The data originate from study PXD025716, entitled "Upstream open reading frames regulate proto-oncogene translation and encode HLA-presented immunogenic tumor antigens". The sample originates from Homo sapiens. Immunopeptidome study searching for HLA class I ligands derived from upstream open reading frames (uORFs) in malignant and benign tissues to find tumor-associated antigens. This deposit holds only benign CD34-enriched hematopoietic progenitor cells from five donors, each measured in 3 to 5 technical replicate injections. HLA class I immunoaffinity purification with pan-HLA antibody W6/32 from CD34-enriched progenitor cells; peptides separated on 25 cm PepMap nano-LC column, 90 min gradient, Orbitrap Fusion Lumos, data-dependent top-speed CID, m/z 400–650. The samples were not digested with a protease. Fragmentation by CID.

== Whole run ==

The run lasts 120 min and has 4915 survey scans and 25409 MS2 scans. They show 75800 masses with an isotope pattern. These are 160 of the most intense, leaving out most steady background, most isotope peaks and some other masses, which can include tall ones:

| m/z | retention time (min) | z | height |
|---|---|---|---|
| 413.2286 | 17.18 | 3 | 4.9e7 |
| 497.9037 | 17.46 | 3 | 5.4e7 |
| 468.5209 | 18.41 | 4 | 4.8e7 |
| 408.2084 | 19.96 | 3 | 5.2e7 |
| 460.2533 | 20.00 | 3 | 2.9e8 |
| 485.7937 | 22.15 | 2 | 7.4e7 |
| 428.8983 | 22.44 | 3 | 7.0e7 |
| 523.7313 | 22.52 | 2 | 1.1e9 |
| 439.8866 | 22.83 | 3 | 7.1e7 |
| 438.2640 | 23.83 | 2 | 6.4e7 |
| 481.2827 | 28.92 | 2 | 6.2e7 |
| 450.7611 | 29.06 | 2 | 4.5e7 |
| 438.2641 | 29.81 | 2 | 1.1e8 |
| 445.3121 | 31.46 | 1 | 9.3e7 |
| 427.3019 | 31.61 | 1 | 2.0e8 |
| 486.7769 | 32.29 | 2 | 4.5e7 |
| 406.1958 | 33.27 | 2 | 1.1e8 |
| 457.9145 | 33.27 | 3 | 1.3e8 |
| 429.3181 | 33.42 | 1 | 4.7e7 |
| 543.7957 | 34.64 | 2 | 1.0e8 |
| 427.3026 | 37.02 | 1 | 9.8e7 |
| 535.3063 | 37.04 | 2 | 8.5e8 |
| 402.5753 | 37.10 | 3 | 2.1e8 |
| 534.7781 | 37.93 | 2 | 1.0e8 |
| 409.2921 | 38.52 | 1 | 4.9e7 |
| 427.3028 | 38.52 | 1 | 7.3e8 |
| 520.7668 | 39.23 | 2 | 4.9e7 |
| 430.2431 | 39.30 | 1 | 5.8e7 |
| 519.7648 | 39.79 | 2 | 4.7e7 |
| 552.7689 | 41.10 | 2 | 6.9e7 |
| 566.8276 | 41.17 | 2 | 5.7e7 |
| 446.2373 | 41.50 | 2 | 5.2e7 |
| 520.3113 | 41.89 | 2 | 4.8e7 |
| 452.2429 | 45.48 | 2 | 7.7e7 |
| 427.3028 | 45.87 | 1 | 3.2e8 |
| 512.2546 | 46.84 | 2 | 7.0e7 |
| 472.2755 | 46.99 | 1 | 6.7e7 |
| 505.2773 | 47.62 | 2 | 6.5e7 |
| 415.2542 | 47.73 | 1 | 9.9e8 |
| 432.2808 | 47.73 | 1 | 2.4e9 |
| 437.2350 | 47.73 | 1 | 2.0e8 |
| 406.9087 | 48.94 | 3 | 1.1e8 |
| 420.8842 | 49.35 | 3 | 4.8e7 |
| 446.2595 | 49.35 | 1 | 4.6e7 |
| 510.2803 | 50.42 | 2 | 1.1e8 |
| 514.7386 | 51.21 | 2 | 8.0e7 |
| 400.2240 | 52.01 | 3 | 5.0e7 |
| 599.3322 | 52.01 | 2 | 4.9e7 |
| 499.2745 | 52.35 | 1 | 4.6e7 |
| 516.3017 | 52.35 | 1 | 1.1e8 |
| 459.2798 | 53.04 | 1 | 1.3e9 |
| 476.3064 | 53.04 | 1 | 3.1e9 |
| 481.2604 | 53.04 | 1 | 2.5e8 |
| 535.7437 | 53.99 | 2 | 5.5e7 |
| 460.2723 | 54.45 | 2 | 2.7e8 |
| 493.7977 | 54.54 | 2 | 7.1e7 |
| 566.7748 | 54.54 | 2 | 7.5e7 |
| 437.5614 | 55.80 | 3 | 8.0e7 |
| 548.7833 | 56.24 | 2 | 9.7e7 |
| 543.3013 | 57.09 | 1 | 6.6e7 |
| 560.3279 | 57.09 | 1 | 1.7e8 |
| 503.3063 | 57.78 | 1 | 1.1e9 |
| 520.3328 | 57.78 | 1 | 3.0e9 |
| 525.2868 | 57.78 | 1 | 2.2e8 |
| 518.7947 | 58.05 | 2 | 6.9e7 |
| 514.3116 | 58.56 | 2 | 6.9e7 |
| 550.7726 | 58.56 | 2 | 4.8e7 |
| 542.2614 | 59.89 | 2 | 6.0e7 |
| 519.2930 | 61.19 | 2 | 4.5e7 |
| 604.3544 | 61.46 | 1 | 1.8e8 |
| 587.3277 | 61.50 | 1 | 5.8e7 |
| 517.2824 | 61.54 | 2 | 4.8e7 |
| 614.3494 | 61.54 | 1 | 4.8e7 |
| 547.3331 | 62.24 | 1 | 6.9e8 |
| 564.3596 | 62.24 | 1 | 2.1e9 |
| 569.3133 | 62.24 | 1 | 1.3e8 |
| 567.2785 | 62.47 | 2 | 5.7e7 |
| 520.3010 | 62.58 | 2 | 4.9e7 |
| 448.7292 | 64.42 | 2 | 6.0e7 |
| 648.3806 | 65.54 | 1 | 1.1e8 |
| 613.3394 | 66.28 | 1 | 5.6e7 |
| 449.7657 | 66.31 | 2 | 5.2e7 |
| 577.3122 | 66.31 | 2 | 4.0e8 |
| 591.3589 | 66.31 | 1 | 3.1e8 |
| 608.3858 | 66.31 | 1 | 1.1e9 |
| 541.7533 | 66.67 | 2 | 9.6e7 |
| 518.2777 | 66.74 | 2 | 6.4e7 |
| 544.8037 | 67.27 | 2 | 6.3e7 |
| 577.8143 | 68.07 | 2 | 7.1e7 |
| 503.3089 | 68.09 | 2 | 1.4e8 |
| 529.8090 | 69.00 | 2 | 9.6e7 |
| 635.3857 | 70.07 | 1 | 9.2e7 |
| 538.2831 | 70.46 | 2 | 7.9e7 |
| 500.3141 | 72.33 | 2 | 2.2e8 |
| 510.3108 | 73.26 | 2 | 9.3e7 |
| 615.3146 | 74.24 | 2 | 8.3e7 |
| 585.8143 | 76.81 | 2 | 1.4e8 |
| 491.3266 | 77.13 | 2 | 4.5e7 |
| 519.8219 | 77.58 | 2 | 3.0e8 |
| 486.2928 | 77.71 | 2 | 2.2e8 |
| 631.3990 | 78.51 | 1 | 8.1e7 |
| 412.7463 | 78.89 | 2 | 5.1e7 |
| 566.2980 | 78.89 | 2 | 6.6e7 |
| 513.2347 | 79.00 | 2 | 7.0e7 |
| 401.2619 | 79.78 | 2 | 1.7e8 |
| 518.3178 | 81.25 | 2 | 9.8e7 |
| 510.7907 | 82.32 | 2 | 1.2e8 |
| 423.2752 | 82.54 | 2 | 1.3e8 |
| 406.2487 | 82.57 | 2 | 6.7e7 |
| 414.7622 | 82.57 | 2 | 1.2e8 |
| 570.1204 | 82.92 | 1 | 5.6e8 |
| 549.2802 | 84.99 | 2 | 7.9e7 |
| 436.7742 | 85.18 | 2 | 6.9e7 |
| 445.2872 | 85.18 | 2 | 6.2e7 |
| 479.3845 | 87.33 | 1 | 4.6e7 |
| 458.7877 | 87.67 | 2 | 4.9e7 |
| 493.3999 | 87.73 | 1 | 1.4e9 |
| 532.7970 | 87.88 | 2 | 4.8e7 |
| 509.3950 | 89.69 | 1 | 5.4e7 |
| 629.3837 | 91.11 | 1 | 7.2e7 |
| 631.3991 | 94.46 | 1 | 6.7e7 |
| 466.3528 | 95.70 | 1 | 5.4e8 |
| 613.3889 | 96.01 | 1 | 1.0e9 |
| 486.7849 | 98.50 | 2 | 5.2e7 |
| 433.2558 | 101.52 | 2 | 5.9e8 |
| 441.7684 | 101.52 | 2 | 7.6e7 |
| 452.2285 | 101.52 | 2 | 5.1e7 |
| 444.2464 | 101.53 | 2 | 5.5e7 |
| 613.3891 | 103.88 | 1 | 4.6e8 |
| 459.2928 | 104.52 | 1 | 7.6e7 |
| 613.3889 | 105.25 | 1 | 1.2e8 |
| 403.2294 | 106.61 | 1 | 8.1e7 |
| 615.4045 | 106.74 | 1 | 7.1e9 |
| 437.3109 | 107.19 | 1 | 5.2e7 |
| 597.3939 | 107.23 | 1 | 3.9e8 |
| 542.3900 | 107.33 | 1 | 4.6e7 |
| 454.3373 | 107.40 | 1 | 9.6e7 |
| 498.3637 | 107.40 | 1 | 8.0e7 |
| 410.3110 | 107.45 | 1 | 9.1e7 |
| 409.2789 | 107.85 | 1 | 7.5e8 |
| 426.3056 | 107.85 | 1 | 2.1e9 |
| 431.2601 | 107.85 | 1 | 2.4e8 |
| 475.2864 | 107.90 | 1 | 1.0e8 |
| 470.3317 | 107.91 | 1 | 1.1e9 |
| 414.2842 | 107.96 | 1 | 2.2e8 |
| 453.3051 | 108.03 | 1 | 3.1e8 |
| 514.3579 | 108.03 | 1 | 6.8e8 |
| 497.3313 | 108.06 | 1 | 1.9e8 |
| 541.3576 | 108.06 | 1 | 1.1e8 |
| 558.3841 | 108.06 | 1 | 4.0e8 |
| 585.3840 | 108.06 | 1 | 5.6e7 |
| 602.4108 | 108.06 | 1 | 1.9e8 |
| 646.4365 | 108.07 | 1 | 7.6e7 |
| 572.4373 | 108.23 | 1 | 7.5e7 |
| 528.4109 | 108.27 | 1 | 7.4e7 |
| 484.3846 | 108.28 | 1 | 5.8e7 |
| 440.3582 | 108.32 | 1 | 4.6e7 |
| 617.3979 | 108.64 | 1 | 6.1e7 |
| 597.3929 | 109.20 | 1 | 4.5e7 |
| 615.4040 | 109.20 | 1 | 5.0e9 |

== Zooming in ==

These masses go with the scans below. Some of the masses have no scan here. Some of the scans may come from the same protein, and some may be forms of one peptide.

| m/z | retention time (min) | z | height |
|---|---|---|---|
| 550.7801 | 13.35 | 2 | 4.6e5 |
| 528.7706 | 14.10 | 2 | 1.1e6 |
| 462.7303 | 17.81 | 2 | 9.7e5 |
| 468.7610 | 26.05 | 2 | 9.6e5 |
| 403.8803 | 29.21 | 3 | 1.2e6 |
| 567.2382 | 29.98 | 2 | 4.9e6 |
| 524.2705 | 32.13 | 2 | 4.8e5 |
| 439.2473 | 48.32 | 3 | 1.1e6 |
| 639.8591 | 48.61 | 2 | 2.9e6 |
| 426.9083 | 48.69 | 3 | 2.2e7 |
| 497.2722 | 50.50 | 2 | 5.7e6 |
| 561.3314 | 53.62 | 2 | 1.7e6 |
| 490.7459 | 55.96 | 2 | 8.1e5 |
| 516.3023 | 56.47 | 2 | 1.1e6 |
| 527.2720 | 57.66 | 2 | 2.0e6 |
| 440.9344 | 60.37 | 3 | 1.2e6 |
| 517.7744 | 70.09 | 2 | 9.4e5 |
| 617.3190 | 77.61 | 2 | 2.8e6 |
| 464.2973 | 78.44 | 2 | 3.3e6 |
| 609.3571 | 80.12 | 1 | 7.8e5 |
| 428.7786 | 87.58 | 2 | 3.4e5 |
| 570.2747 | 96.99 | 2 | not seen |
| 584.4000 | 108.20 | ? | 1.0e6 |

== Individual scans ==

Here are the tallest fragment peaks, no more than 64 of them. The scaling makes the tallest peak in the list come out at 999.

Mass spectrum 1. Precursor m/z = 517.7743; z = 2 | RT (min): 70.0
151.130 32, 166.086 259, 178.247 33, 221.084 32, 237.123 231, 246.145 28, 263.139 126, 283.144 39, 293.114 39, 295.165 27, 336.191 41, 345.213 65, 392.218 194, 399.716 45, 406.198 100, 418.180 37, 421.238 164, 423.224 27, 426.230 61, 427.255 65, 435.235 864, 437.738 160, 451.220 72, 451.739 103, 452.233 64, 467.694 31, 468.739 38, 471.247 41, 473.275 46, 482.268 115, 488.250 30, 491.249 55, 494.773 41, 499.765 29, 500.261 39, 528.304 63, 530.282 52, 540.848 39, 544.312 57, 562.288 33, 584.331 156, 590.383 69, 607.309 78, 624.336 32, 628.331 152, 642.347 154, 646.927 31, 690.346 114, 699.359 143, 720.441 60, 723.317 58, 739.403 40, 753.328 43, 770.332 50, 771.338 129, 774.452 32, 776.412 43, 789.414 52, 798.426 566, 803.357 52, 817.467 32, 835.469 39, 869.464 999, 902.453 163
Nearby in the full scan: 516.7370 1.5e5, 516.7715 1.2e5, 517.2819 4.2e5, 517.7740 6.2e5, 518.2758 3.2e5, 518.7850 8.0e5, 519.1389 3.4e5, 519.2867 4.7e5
Possible identities:
* GRWALDVAF - confident, 99%
Marked peaks:
y1 166.086
y2 237.123
y3 336.191
b7++ 399.716
b8-H2O++ 426.230
b8++ 435.235
y4 451.220
b4 471.247
b5 584.331
b6 699.359
b7 798.426
b8 869.464
Further peaks fit a co-eluting peptide: ALLETNPYL (2+), giving y2 295.165, y3 392.218, b4 427.255, b5 528.304, y5 607.309, b6 642.347, b7 739.403

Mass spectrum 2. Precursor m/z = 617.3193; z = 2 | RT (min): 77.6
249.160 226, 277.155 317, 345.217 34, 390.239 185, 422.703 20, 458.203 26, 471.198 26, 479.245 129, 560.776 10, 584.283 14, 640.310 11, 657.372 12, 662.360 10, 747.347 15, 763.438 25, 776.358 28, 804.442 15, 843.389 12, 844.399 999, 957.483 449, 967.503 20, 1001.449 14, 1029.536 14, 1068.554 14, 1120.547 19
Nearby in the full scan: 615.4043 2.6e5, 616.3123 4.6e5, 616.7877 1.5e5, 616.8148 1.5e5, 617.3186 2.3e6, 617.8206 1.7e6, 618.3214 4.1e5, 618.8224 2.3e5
Possible identities:
* IYLPYLHEW - confident, 99%
Marked peaks:
a2 249.160
b2 277.155
b3 390.239
y6++ 422.703
y3 471.198
y7++ 479.245
y8++ 560.776
y4 584.283
internal-PYLHE 640.310
y5 747.347
b6 763.438
y6 844.399
y7 957.483
b8 1029.536
y8 1120.547
Further peaks fit a co-eluting peptide: KQLTWFYTF (2+), giving b5 657.372, b6 804.442, b7 967.503, b8 1068.554

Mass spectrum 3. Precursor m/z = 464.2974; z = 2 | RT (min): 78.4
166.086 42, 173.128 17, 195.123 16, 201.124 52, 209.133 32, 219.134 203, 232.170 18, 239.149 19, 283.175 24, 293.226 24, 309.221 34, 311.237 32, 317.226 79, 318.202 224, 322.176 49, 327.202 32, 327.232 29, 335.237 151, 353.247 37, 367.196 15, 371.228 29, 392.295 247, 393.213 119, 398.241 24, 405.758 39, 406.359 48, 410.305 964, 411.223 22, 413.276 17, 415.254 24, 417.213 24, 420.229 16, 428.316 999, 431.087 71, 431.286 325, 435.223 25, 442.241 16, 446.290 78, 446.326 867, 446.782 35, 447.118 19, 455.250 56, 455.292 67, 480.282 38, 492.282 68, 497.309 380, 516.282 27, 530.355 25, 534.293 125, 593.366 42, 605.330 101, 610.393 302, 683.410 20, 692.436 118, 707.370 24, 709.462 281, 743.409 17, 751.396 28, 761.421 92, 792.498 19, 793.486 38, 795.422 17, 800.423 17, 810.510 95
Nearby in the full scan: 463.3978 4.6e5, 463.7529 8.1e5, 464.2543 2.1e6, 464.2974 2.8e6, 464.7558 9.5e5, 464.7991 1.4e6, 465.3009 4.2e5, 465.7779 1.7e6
Possible identities:
* LLGNVLVTV - confident, 99%
Marked peaks:
y2-H2O 201.124
y2 219.134
y3 318.202
internal-NVL 327.202
b4 398.241
y4-H2O 413.276
y4 431.286
precursor-H2O++ 455.292
b5-NH3 480.282
b5 497.309
y5 530.355
b6-NH3 593.366
b6 610.393
y7-H2O 683.410
b7-NH3 692.436
b7 709.462
b8-H2O 792.498
b8-NH3 793.486
b8 810.510
Further peaks fit a co-eluting peptide: AYSIVAGVF (2+), giving y1 166.086, y3 322.176, y4 393.213, b4 435.223, y5 492.282, b5 534.293, b6 605.330, b8 761.421

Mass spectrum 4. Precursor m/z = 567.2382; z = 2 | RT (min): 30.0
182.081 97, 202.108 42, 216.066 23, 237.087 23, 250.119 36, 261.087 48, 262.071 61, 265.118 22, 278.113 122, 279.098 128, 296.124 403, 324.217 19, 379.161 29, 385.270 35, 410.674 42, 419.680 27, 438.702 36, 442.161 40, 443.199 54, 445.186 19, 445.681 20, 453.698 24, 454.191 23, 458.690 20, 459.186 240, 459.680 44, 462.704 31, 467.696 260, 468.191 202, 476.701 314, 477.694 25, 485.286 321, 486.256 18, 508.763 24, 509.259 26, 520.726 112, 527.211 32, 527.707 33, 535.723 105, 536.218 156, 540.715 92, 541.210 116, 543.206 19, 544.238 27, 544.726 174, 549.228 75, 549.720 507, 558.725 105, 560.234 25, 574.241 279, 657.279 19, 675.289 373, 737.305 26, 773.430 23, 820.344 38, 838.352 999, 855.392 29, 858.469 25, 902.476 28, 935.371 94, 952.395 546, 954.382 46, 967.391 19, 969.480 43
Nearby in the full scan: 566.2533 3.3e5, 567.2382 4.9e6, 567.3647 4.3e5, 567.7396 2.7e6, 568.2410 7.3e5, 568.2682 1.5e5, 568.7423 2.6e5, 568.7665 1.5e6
Possible identities:
* GRNDMTYNY - confident, 99%
Marked peaks:
y1 182.081
internal-TY 265.118
y2-H2O 278.113
y2-NH3 279.098
y2 296.124
internal-TYN 379.161
b7-H2O++ 410.674
b7++ 419.680
y3-NH3 442.161
b4 443.199
y3 459.186
b8-H2O++ 467.696
b8-NH3++ 468.191
b8++ 476.701
y4-NH3 543.206
precursor-NH3++ 558.725
y4 560.234
b5 574.241
b6-H2O 657.279
b6 675.289
b7-H2O 820.344
b7 838.352
b8-NH3 935.371
b8 952.395

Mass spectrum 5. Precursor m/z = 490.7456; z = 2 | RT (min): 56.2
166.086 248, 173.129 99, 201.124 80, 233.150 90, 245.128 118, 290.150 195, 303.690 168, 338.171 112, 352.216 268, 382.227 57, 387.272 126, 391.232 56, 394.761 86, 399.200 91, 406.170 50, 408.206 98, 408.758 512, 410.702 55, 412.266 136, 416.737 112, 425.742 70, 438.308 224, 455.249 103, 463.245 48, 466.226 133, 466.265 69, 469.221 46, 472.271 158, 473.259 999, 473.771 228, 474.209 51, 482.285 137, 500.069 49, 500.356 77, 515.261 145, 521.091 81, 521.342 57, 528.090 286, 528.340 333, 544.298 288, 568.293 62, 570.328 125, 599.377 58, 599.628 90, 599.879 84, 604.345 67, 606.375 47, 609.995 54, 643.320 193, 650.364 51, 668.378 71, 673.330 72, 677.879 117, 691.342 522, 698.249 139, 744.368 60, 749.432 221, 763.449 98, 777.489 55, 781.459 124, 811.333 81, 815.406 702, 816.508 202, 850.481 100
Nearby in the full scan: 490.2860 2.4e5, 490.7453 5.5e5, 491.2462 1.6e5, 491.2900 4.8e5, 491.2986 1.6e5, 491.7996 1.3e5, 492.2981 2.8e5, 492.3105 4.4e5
Possible identities:
* AAFPQQTAF - confident, 99%
Marked peaks:
y1 166.086
b3 290.150
y3 338.171
y4 466.226
b5 515.261
b6 643.320
y6-H2O 673.330
y6 691.342
b7 744.368
b8 815.406
Further peaks fit a co-eluting peptide: SLIGHLQTL (2+), giving b2 201.124, y2 233.150, y6 668.378, b7 749.432, y7 781.459, b8 850.481

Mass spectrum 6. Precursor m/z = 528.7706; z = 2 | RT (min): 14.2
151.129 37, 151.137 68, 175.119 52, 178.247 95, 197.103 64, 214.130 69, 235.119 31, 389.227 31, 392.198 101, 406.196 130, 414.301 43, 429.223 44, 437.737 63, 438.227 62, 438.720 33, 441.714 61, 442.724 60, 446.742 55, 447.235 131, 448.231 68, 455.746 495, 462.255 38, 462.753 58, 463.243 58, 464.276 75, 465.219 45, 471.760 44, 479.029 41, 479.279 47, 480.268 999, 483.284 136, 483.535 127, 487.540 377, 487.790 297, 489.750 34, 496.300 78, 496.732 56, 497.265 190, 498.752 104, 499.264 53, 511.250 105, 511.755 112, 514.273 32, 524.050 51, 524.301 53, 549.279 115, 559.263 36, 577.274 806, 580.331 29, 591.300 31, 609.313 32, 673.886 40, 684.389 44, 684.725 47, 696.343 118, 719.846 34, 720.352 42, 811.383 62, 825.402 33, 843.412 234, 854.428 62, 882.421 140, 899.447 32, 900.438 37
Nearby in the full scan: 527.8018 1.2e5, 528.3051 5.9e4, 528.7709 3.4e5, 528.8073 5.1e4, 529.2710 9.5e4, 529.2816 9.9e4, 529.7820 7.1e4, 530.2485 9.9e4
Possible identities:
* GRFSEPHAR - confident, 99%
Marked peaks:
y1 175.119
b2-NH3 197.103
b2 214.130
internal-PH 235.119
b7++ 406.196
b8++ 441.714
b4 448.231
y4-H2O 462.255
y4-NH3 463.243
y4 480.268
a5 549.279
b5-H2O 559.263
b5 577.274
y5-H2O 591.300
y5 609.313
y6 696.343
b7 811.383
y7-H2O 825.402
y7 843.412
a8 854.428
b8 882.421

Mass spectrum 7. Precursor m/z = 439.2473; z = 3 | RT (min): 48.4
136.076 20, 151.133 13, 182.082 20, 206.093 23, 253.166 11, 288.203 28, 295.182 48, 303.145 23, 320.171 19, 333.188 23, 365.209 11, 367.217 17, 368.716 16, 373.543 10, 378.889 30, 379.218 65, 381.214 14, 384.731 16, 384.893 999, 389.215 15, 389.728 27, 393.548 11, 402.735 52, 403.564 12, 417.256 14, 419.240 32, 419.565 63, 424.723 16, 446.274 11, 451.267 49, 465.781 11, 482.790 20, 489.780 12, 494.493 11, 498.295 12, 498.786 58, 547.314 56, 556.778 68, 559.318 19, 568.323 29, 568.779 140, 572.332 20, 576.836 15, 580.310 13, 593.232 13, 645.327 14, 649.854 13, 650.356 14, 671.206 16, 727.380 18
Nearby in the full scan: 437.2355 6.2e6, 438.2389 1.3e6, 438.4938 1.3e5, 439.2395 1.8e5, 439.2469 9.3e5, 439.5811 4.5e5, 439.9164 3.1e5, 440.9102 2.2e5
Possible identities:
* YRLRFELRY - confident, 99%
Marked peaks:
Y immonium 136.076
y1 182.082
b4++ 295.182
b2-NH3 303.145
b2 320.171
b5++ 368.716
y8+++ 384.893
b6-NH3++ 424.723
y3 451.267
b7++ 489.780
y7++ 498.786
b8-NH3++ 559.318
y8-NH3++ 568.323
b4-NH3 572.332
y8++ 576.836
y4 580.310
y5 727.380

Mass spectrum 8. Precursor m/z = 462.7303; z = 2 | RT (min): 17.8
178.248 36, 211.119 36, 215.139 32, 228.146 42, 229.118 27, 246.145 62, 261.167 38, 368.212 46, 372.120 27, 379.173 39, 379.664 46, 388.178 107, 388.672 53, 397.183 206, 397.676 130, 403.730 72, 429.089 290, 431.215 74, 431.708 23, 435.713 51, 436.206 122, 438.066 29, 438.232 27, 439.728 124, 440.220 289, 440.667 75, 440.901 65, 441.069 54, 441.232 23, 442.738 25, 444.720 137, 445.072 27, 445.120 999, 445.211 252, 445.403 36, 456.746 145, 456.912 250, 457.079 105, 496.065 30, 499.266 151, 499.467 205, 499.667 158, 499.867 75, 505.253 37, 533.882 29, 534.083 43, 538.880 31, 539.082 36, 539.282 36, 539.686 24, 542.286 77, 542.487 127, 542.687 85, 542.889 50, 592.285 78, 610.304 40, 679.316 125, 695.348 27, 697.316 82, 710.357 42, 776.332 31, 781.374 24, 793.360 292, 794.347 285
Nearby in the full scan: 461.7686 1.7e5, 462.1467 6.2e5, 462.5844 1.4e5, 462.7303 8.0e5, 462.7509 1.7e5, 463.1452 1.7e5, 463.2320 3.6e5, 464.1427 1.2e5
Possible identities:
* ARYGGSSNI - confident, 99%
Marked peaks:
b2-NH3 211.119
b2 228.146
y2-NH3 229.118
y2 246.145
b8-H2O++ 388.178
b8-NH3++ 388.672
b8++ 397.183
b5 505.253
b6 592.285
b7 679.316
y7 697.316
b8-NH3 776.332
b8 793.360

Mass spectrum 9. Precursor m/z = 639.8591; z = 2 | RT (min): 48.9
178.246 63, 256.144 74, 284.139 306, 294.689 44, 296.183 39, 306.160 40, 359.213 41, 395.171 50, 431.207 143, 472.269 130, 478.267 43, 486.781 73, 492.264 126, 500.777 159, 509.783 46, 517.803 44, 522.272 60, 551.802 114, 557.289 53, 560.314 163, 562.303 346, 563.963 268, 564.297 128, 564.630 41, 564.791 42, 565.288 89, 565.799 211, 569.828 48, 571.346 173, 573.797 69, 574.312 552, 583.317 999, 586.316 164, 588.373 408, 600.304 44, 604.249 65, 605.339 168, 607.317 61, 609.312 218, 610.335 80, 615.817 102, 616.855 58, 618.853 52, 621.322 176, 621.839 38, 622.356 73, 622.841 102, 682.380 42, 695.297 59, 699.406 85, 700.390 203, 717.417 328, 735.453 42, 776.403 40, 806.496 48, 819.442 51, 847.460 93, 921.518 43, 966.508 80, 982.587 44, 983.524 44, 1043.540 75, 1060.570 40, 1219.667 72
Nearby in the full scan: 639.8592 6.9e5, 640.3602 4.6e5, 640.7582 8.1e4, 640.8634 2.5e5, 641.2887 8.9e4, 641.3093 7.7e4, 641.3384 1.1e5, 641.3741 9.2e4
Possible identities:
* RRFKEPWFL - confident, 99%
Marked peaks:
b4++ 294.689
b2-NH3 296.183
b5++ 359.213
internal-PWF 431.207
b7-NH3++ 492.264
b7++ 500.777
y4 562.303
b8-NH3++ 565.799
b4-NH3 571.346
b8++ 574.312
b4 588.373
b5-H2O 699.406
b5-NH3 700.390
b5 717.417
y6 819.442
y7 966.508
b7-NH3 983.524

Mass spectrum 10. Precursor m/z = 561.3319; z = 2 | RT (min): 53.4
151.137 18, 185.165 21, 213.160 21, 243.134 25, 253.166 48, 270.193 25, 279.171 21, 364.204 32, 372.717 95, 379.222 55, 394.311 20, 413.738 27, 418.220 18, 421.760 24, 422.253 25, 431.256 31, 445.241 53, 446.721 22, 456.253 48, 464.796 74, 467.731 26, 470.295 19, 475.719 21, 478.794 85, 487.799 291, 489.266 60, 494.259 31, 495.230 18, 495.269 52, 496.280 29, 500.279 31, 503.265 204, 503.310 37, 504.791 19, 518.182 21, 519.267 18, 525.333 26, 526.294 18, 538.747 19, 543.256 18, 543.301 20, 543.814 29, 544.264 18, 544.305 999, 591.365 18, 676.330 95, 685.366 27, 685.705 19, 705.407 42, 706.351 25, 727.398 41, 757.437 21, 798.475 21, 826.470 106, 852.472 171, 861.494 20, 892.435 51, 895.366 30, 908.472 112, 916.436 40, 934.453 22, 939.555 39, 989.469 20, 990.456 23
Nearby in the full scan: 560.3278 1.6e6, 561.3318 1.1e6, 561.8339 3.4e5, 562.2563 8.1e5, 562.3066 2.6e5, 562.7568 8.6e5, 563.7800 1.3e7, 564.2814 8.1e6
Possible identities:
* LRFNGRVLF - confident, 99%
Marked peaks:
b2-NH3 253.166
b2 270.193
y2 279.171
b6-NH3++ 364.204
b6++ 372.717
b7-NH3++ 413.738
internal-RFN 418.220
b7++ 422.253
b8++ 478.794
y8-NH3++ 496.280
y8++ 504.791
y5 591.365
y6 705.407
b6-NH3 727.398
b7-NH3 826.470
y7 852.472
b8-NH3 939.555

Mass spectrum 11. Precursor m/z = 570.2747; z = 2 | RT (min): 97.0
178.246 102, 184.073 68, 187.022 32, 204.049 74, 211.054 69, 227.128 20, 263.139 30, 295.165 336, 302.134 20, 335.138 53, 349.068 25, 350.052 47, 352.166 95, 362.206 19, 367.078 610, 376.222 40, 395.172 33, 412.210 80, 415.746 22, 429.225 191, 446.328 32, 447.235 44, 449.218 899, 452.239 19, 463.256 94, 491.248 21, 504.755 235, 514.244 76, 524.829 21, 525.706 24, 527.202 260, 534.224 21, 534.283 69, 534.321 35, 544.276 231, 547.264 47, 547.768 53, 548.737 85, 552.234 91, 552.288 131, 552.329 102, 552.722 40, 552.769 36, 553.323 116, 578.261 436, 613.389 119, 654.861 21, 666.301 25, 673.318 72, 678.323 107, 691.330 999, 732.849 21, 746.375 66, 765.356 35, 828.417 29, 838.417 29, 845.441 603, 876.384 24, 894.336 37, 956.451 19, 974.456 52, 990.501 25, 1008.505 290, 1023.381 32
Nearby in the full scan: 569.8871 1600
Possible identities:
* AETFLEPWF - confident, 99%
Marked peaks:
b3 302.134
y2 352.166
internal-TFL 362.206
y3 449.218
internal-ETFL 491.248
b5-H2O 544.276
y4 578.261
b6-H2O 673.318
b6 691.330
y6 838.417
b8-H2O 956.451
b8 974.456

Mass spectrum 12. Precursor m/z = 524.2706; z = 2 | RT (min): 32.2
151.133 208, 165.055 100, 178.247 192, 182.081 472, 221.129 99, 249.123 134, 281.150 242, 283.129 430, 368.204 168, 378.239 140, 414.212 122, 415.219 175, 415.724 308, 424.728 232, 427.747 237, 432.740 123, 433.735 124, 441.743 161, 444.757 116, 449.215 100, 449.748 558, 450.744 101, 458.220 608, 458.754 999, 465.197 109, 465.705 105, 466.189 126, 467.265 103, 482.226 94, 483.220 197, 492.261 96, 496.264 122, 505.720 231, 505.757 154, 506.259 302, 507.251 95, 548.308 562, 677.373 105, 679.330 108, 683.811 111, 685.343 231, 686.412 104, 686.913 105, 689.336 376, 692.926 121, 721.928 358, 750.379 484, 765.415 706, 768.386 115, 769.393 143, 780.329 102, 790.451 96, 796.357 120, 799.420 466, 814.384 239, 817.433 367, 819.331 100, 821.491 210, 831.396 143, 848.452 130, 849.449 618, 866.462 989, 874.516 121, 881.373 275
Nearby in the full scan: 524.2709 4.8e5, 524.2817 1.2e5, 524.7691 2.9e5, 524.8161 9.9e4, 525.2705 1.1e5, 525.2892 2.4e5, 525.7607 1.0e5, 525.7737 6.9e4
Possible identities:
* FTKSSTLTY - confident, 99%
Marked peaks:
y1 182.081
a2 221.129
b2 249.123
y2 283.129
b8-H2O++ 424.728
b8++ 433.735
b7 765.415
y7 799.420
b8-H2O 848.452
b8 866.462

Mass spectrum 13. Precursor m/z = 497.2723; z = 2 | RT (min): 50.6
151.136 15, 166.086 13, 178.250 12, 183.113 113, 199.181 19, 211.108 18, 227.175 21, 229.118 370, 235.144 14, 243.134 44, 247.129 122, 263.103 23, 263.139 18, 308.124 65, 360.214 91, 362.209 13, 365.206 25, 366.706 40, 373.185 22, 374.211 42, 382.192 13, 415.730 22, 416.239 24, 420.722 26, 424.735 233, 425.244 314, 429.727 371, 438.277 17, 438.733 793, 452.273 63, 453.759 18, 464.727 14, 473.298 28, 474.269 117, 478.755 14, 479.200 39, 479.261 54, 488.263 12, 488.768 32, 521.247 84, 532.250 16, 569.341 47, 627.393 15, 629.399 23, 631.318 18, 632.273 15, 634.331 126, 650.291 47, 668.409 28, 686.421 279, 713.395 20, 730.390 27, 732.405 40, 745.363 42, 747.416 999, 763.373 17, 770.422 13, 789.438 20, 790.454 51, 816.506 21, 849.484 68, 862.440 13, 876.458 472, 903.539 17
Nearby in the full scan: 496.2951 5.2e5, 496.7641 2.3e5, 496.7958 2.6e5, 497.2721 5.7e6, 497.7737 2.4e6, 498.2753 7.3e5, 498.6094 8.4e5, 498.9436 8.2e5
Possible identities:
* SGYGRLLEV - confident, 99%
Marked peaks:
internal-LL-CO 199.181
internal-LL 227.175
y2-H2O 229.118
internal-LE 243.134
y2 247.129
b3 308.124
y3 360.214
b7-H2O++ 365.206
b7++ 374.211
y7-H2O++ 416.239
y7++ 425.244
b8-H2O++ 429.727
b8++ 438.733
y8++ 453.759
y4 473.298
precursor-H2O++ 488.263
b5 521.247
y5 629.399
b6 634.331
y6-H2O 668.409
y6 686.421
b7-NH3 730.390
b7 747.416
y7 849.484
b8 876.458

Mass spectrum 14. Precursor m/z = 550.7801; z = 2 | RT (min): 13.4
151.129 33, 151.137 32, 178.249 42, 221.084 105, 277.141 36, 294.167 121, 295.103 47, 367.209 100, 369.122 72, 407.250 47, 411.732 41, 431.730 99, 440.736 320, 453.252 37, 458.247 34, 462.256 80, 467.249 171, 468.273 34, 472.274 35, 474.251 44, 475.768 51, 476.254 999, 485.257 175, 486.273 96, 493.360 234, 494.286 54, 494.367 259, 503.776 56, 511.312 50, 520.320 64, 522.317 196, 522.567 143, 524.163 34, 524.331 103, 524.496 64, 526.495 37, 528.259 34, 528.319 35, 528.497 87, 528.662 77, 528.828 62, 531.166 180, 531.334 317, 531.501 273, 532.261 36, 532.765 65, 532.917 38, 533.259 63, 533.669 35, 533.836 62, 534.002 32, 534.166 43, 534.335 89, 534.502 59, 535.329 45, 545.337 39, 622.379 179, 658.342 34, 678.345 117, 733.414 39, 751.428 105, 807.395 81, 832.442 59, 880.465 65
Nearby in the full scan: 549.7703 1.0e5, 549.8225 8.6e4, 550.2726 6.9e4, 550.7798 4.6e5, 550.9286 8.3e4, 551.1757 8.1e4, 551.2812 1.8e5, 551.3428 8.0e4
Possible identities:
* HRISKEEAM - confident, 99%
Marked peaks:
b2-NH3 277.141
b2 294.167
b6-H2O++ 367.209
b3 407.250
b7-H2O++ 431.730
b7++ 440.736
b8-H2O++ 467.249
b8++ 476.254
b4 494.286
b5 622.379
b6-H2O 733.414
b6 751.428
y7 807.395
b7 880.465

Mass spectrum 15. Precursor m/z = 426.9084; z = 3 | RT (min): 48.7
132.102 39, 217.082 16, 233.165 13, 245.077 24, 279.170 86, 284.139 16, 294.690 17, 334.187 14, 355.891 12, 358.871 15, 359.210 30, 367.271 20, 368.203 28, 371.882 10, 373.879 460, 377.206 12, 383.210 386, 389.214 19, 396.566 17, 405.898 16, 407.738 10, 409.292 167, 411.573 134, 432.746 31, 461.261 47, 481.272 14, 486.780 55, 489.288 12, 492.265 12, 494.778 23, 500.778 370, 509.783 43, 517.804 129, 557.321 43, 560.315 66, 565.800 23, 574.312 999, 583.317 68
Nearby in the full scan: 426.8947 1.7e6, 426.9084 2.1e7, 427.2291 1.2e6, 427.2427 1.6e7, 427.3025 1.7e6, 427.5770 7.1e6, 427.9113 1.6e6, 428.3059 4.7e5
The same neutral mass as scan 9, at another charge and at about the same time. The peaks in common include scan 9's b4++, b5++, b7++ and b8++.
Possible identities:
* RRFKEPWFL - confident, 99%
Marked peaks:
y1 132.102
y2 279.170
internal-PW 284.139
b4++ 294.690
b5++ 359.210
b6++ 407.738
b7-NH3++ 492.265
b7++ 500.778
b8-NH3++ 565.800
b8++ 574.312

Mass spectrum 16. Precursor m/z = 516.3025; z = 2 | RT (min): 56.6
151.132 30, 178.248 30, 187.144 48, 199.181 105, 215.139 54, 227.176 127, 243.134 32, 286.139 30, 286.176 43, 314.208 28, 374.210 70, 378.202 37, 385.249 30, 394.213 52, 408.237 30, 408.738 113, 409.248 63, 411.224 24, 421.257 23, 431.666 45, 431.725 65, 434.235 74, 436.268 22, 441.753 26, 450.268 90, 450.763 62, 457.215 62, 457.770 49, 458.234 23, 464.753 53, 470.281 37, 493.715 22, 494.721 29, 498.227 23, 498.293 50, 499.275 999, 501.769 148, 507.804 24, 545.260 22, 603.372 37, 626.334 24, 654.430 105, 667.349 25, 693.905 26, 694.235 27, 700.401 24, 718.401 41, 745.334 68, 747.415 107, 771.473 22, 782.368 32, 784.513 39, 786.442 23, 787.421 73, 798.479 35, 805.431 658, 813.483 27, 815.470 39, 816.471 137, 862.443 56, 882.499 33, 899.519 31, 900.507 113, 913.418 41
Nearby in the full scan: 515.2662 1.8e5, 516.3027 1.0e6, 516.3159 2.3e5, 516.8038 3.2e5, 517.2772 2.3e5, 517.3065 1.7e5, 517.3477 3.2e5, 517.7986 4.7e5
Possible identities:
* LLSDTKLEL - confident, 99%
Marked peaks:
a2 199.181
b2 227.176
y2-H2O 243.134
b3 314.208
y7-H2O++ 394.213
b4-H2O 411.224
b8-H2O++ 441.753
b8++ 450.763
y5 603.372
y6 718.401
b7 771.473
y7-H2O 787.421
y7 805.431
b8-H2O 882.499
b8 900.507

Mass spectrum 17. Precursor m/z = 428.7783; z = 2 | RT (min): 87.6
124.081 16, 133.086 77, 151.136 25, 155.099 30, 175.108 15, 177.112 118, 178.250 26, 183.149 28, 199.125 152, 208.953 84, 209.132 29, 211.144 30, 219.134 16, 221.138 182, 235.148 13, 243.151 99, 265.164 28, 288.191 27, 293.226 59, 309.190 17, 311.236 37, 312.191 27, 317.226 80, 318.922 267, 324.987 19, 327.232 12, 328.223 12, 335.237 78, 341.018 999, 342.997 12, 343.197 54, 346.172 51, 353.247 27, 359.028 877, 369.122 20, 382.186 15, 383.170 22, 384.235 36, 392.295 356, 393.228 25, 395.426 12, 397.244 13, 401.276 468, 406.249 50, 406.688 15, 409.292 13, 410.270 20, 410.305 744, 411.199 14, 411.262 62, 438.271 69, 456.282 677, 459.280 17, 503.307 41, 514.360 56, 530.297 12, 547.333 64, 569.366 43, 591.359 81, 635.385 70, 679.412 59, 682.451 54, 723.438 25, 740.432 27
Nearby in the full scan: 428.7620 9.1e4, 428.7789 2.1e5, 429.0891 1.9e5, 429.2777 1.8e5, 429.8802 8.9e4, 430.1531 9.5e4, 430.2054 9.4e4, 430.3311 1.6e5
Possible identities:
* SIAAILIGV - doubtful, 35%
* VVGSILLVG - doubtful, 35%
* LASALLLGV - doubtful, 25%
Marked peaks for the first candidate:
y2 175.108
y3 288.191
b4 343.197
y4 401.276
b5-H2O 438.271
b5 456.282
y5 514.360
b6 569.366
b7 682.451

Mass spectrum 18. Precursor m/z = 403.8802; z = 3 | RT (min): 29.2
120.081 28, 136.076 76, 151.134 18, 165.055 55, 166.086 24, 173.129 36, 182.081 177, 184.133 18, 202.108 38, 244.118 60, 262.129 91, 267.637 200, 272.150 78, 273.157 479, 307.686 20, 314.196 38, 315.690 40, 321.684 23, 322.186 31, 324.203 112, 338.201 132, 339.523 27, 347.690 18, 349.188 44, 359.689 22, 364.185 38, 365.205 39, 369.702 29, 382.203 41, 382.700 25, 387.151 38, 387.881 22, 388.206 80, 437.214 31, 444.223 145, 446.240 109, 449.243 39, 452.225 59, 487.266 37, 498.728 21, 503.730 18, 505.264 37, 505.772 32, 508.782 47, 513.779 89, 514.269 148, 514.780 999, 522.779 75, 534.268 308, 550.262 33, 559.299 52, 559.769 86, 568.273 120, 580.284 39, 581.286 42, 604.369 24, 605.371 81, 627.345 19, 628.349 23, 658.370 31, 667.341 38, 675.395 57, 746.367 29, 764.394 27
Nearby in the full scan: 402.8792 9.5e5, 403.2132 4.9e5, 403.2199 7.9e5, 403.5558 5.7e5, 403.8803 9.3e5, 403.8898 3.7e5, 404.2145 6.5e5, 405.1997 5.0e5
Possible identities:
* KYGPPVRTEY - confident, 99%
Marked peaks:
Y immonium 136.076
y1 182.081
b5++ 272.150
b6++ 321.684
b3 349.188
y6++ 382.700
b4 446.240
b9-H2O++ 505.772
b9++ 514.780
y4-H2O 550.262
y4 568.273
y5 667.341
y6 764.394

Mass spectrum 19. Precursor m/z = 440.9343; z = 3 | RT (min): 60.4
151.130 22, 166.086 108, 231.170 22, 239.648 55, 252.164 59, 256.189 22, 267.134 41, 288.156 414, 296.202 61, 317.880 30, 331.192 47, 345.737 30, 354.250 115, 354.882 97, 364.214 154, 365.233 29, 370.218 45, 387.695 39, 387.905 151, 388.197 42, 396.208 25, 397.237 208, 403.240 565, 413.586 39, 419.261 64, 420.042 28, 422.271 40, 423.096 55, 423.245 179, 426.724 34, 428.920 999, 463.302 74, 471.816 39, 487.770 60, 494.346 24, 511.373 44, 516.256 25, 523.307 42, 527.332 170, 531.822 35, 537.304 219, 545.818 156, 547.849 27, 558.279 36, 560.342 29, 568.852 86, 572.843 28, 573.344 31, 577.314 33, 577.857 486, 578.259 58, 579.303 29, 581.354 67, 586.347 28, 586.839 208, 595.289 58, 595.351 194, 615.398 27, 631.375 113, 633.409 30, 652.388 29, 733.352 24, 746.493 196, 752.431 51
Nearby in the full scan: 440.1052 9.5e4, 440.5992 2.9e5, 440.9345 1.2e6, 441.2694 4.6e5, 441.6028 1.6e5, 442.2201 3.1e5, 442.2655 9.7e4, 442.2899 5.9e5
Possible identities:
* RRFDLRFVVI - fairly confident, 90%
Marked peaks:
y2 231.170
b4++ 288.156
y6-NH3++ 365.233
b7-NH3++ 487.770
b8-NH3++ 537.304
b8++ 545.818
b4-NH3 558.279
b9-H2O++ 586.347
b9-NH3++ 586.839
b9++ 595.351
y5 633.409
y6 746.493

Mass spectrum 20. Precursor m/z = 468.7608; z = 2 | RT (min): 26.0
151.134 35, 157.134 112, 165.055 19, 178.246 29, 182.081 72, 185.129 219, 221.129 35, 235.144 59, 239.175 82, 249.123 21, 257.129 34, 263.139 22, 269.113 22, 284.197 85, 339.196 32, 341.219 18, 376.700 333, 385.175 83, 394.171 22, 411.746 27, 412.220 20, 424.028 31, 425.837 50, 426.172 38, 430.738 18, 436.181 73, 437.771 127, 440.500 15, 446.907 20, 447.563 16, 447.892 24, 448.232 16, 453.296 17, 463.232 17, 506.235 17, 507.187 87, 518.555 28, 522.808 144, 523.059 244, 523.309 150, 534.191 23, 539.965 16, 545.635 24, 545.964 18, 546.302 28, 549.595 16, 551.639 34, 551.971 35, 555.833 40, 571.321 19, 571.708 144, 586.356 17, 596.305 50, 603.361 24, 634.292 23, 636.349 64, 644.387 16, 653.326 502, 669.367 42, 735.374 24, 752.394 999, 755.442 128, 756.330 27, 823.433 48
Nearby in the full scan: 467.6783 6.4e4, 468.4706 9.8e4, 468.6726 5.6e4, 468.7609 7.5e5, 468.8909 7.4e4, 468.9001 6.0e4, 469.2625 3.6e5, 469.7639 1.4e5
Possible identities:
* LAVGKTGQY - confident, 99%
Marked peaks:
a2 157.134
y1 182.081
b2 185.129
b3 284.197
b4 341.219
y7++ 376.700
y8++ 412.220
y5 596.305
y6 653.326
y7-NH3 735.374
y7 752.394
b8 755.442
y8 823.433

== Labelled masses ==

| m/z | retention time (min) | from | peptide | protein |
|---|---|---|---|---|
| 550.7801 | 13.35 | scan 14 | HRISKEEAM | RPL11 |
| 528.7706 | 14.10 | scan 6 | GRFSEPHAR | PRKACB (or a close relative) |
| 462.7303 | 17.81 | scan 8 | ARYGGSSNI | NCOA3 |
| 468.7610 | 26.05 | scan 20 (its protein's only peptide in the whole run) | LAVGKTGQY | SLC25A24 (rests on one peptide) |
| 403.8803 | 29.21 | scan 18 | KYGPPVRTEY | SRSF6 |
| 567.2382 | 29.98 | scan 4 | GRNDMTYNY | ARID1A |
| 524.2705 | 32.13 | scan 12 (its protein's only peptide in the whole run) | FTKSSTLTY | ZNF708 (rests on one peptide) |
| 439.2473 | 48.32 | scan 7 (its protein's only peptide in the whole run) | YRLRFELRY | IL6R (rests on one peptide) |
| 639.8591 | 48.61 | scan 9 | RRFKEPWFL | ZNF217 (or a close relative) |
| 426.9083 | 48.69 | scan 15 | RRFKEPWFL | ZNF217 (or a close relative) |
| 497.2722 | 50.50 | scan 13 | SGYGRLLEV | SRSF6 |
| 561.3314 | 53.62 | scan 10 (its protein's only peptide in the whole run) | LRFNGRVLF | TNFAIP1 (or a close relative) (rests on one peptide) |
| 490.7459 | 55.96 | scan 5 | AAFPQQTAF | AGFG1 |
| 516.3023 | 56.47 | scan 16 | LLSDTKLEL | ABCF2 |
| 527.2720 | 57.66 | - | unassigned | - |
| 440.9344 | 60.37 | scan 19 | RRFDLRFVVI | DMAP1 |
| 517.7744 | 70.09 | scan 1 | GRWALDVAF | SLC35C2 |
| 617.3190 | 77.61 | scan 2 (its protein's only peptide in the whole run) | IYLPYLHEW | TSG101 (rests on one peptide) |
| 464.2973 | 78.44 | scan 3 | LLGNVLVTV | HBG2 (or a close relative) |
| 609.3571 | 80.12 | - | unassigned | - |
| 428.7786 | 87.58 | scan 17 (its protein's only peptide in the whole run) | SIAAILIGV (only a guess) | EVI2B, if the peptide is right (rests on one peptide) |
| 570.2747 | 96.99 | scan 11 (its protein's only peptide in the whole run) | AETFLEPWF | THUMPD1 (rests on one peptide) |
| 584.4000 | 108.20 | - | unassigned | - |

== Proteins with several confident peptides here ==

- Scans 13 and 18: 2 peptides of Serine/arginine-rich splicing factor 6 (SRSF6, Q13247). These scans cover residues 23-31 and 101-110 of its 344 residues.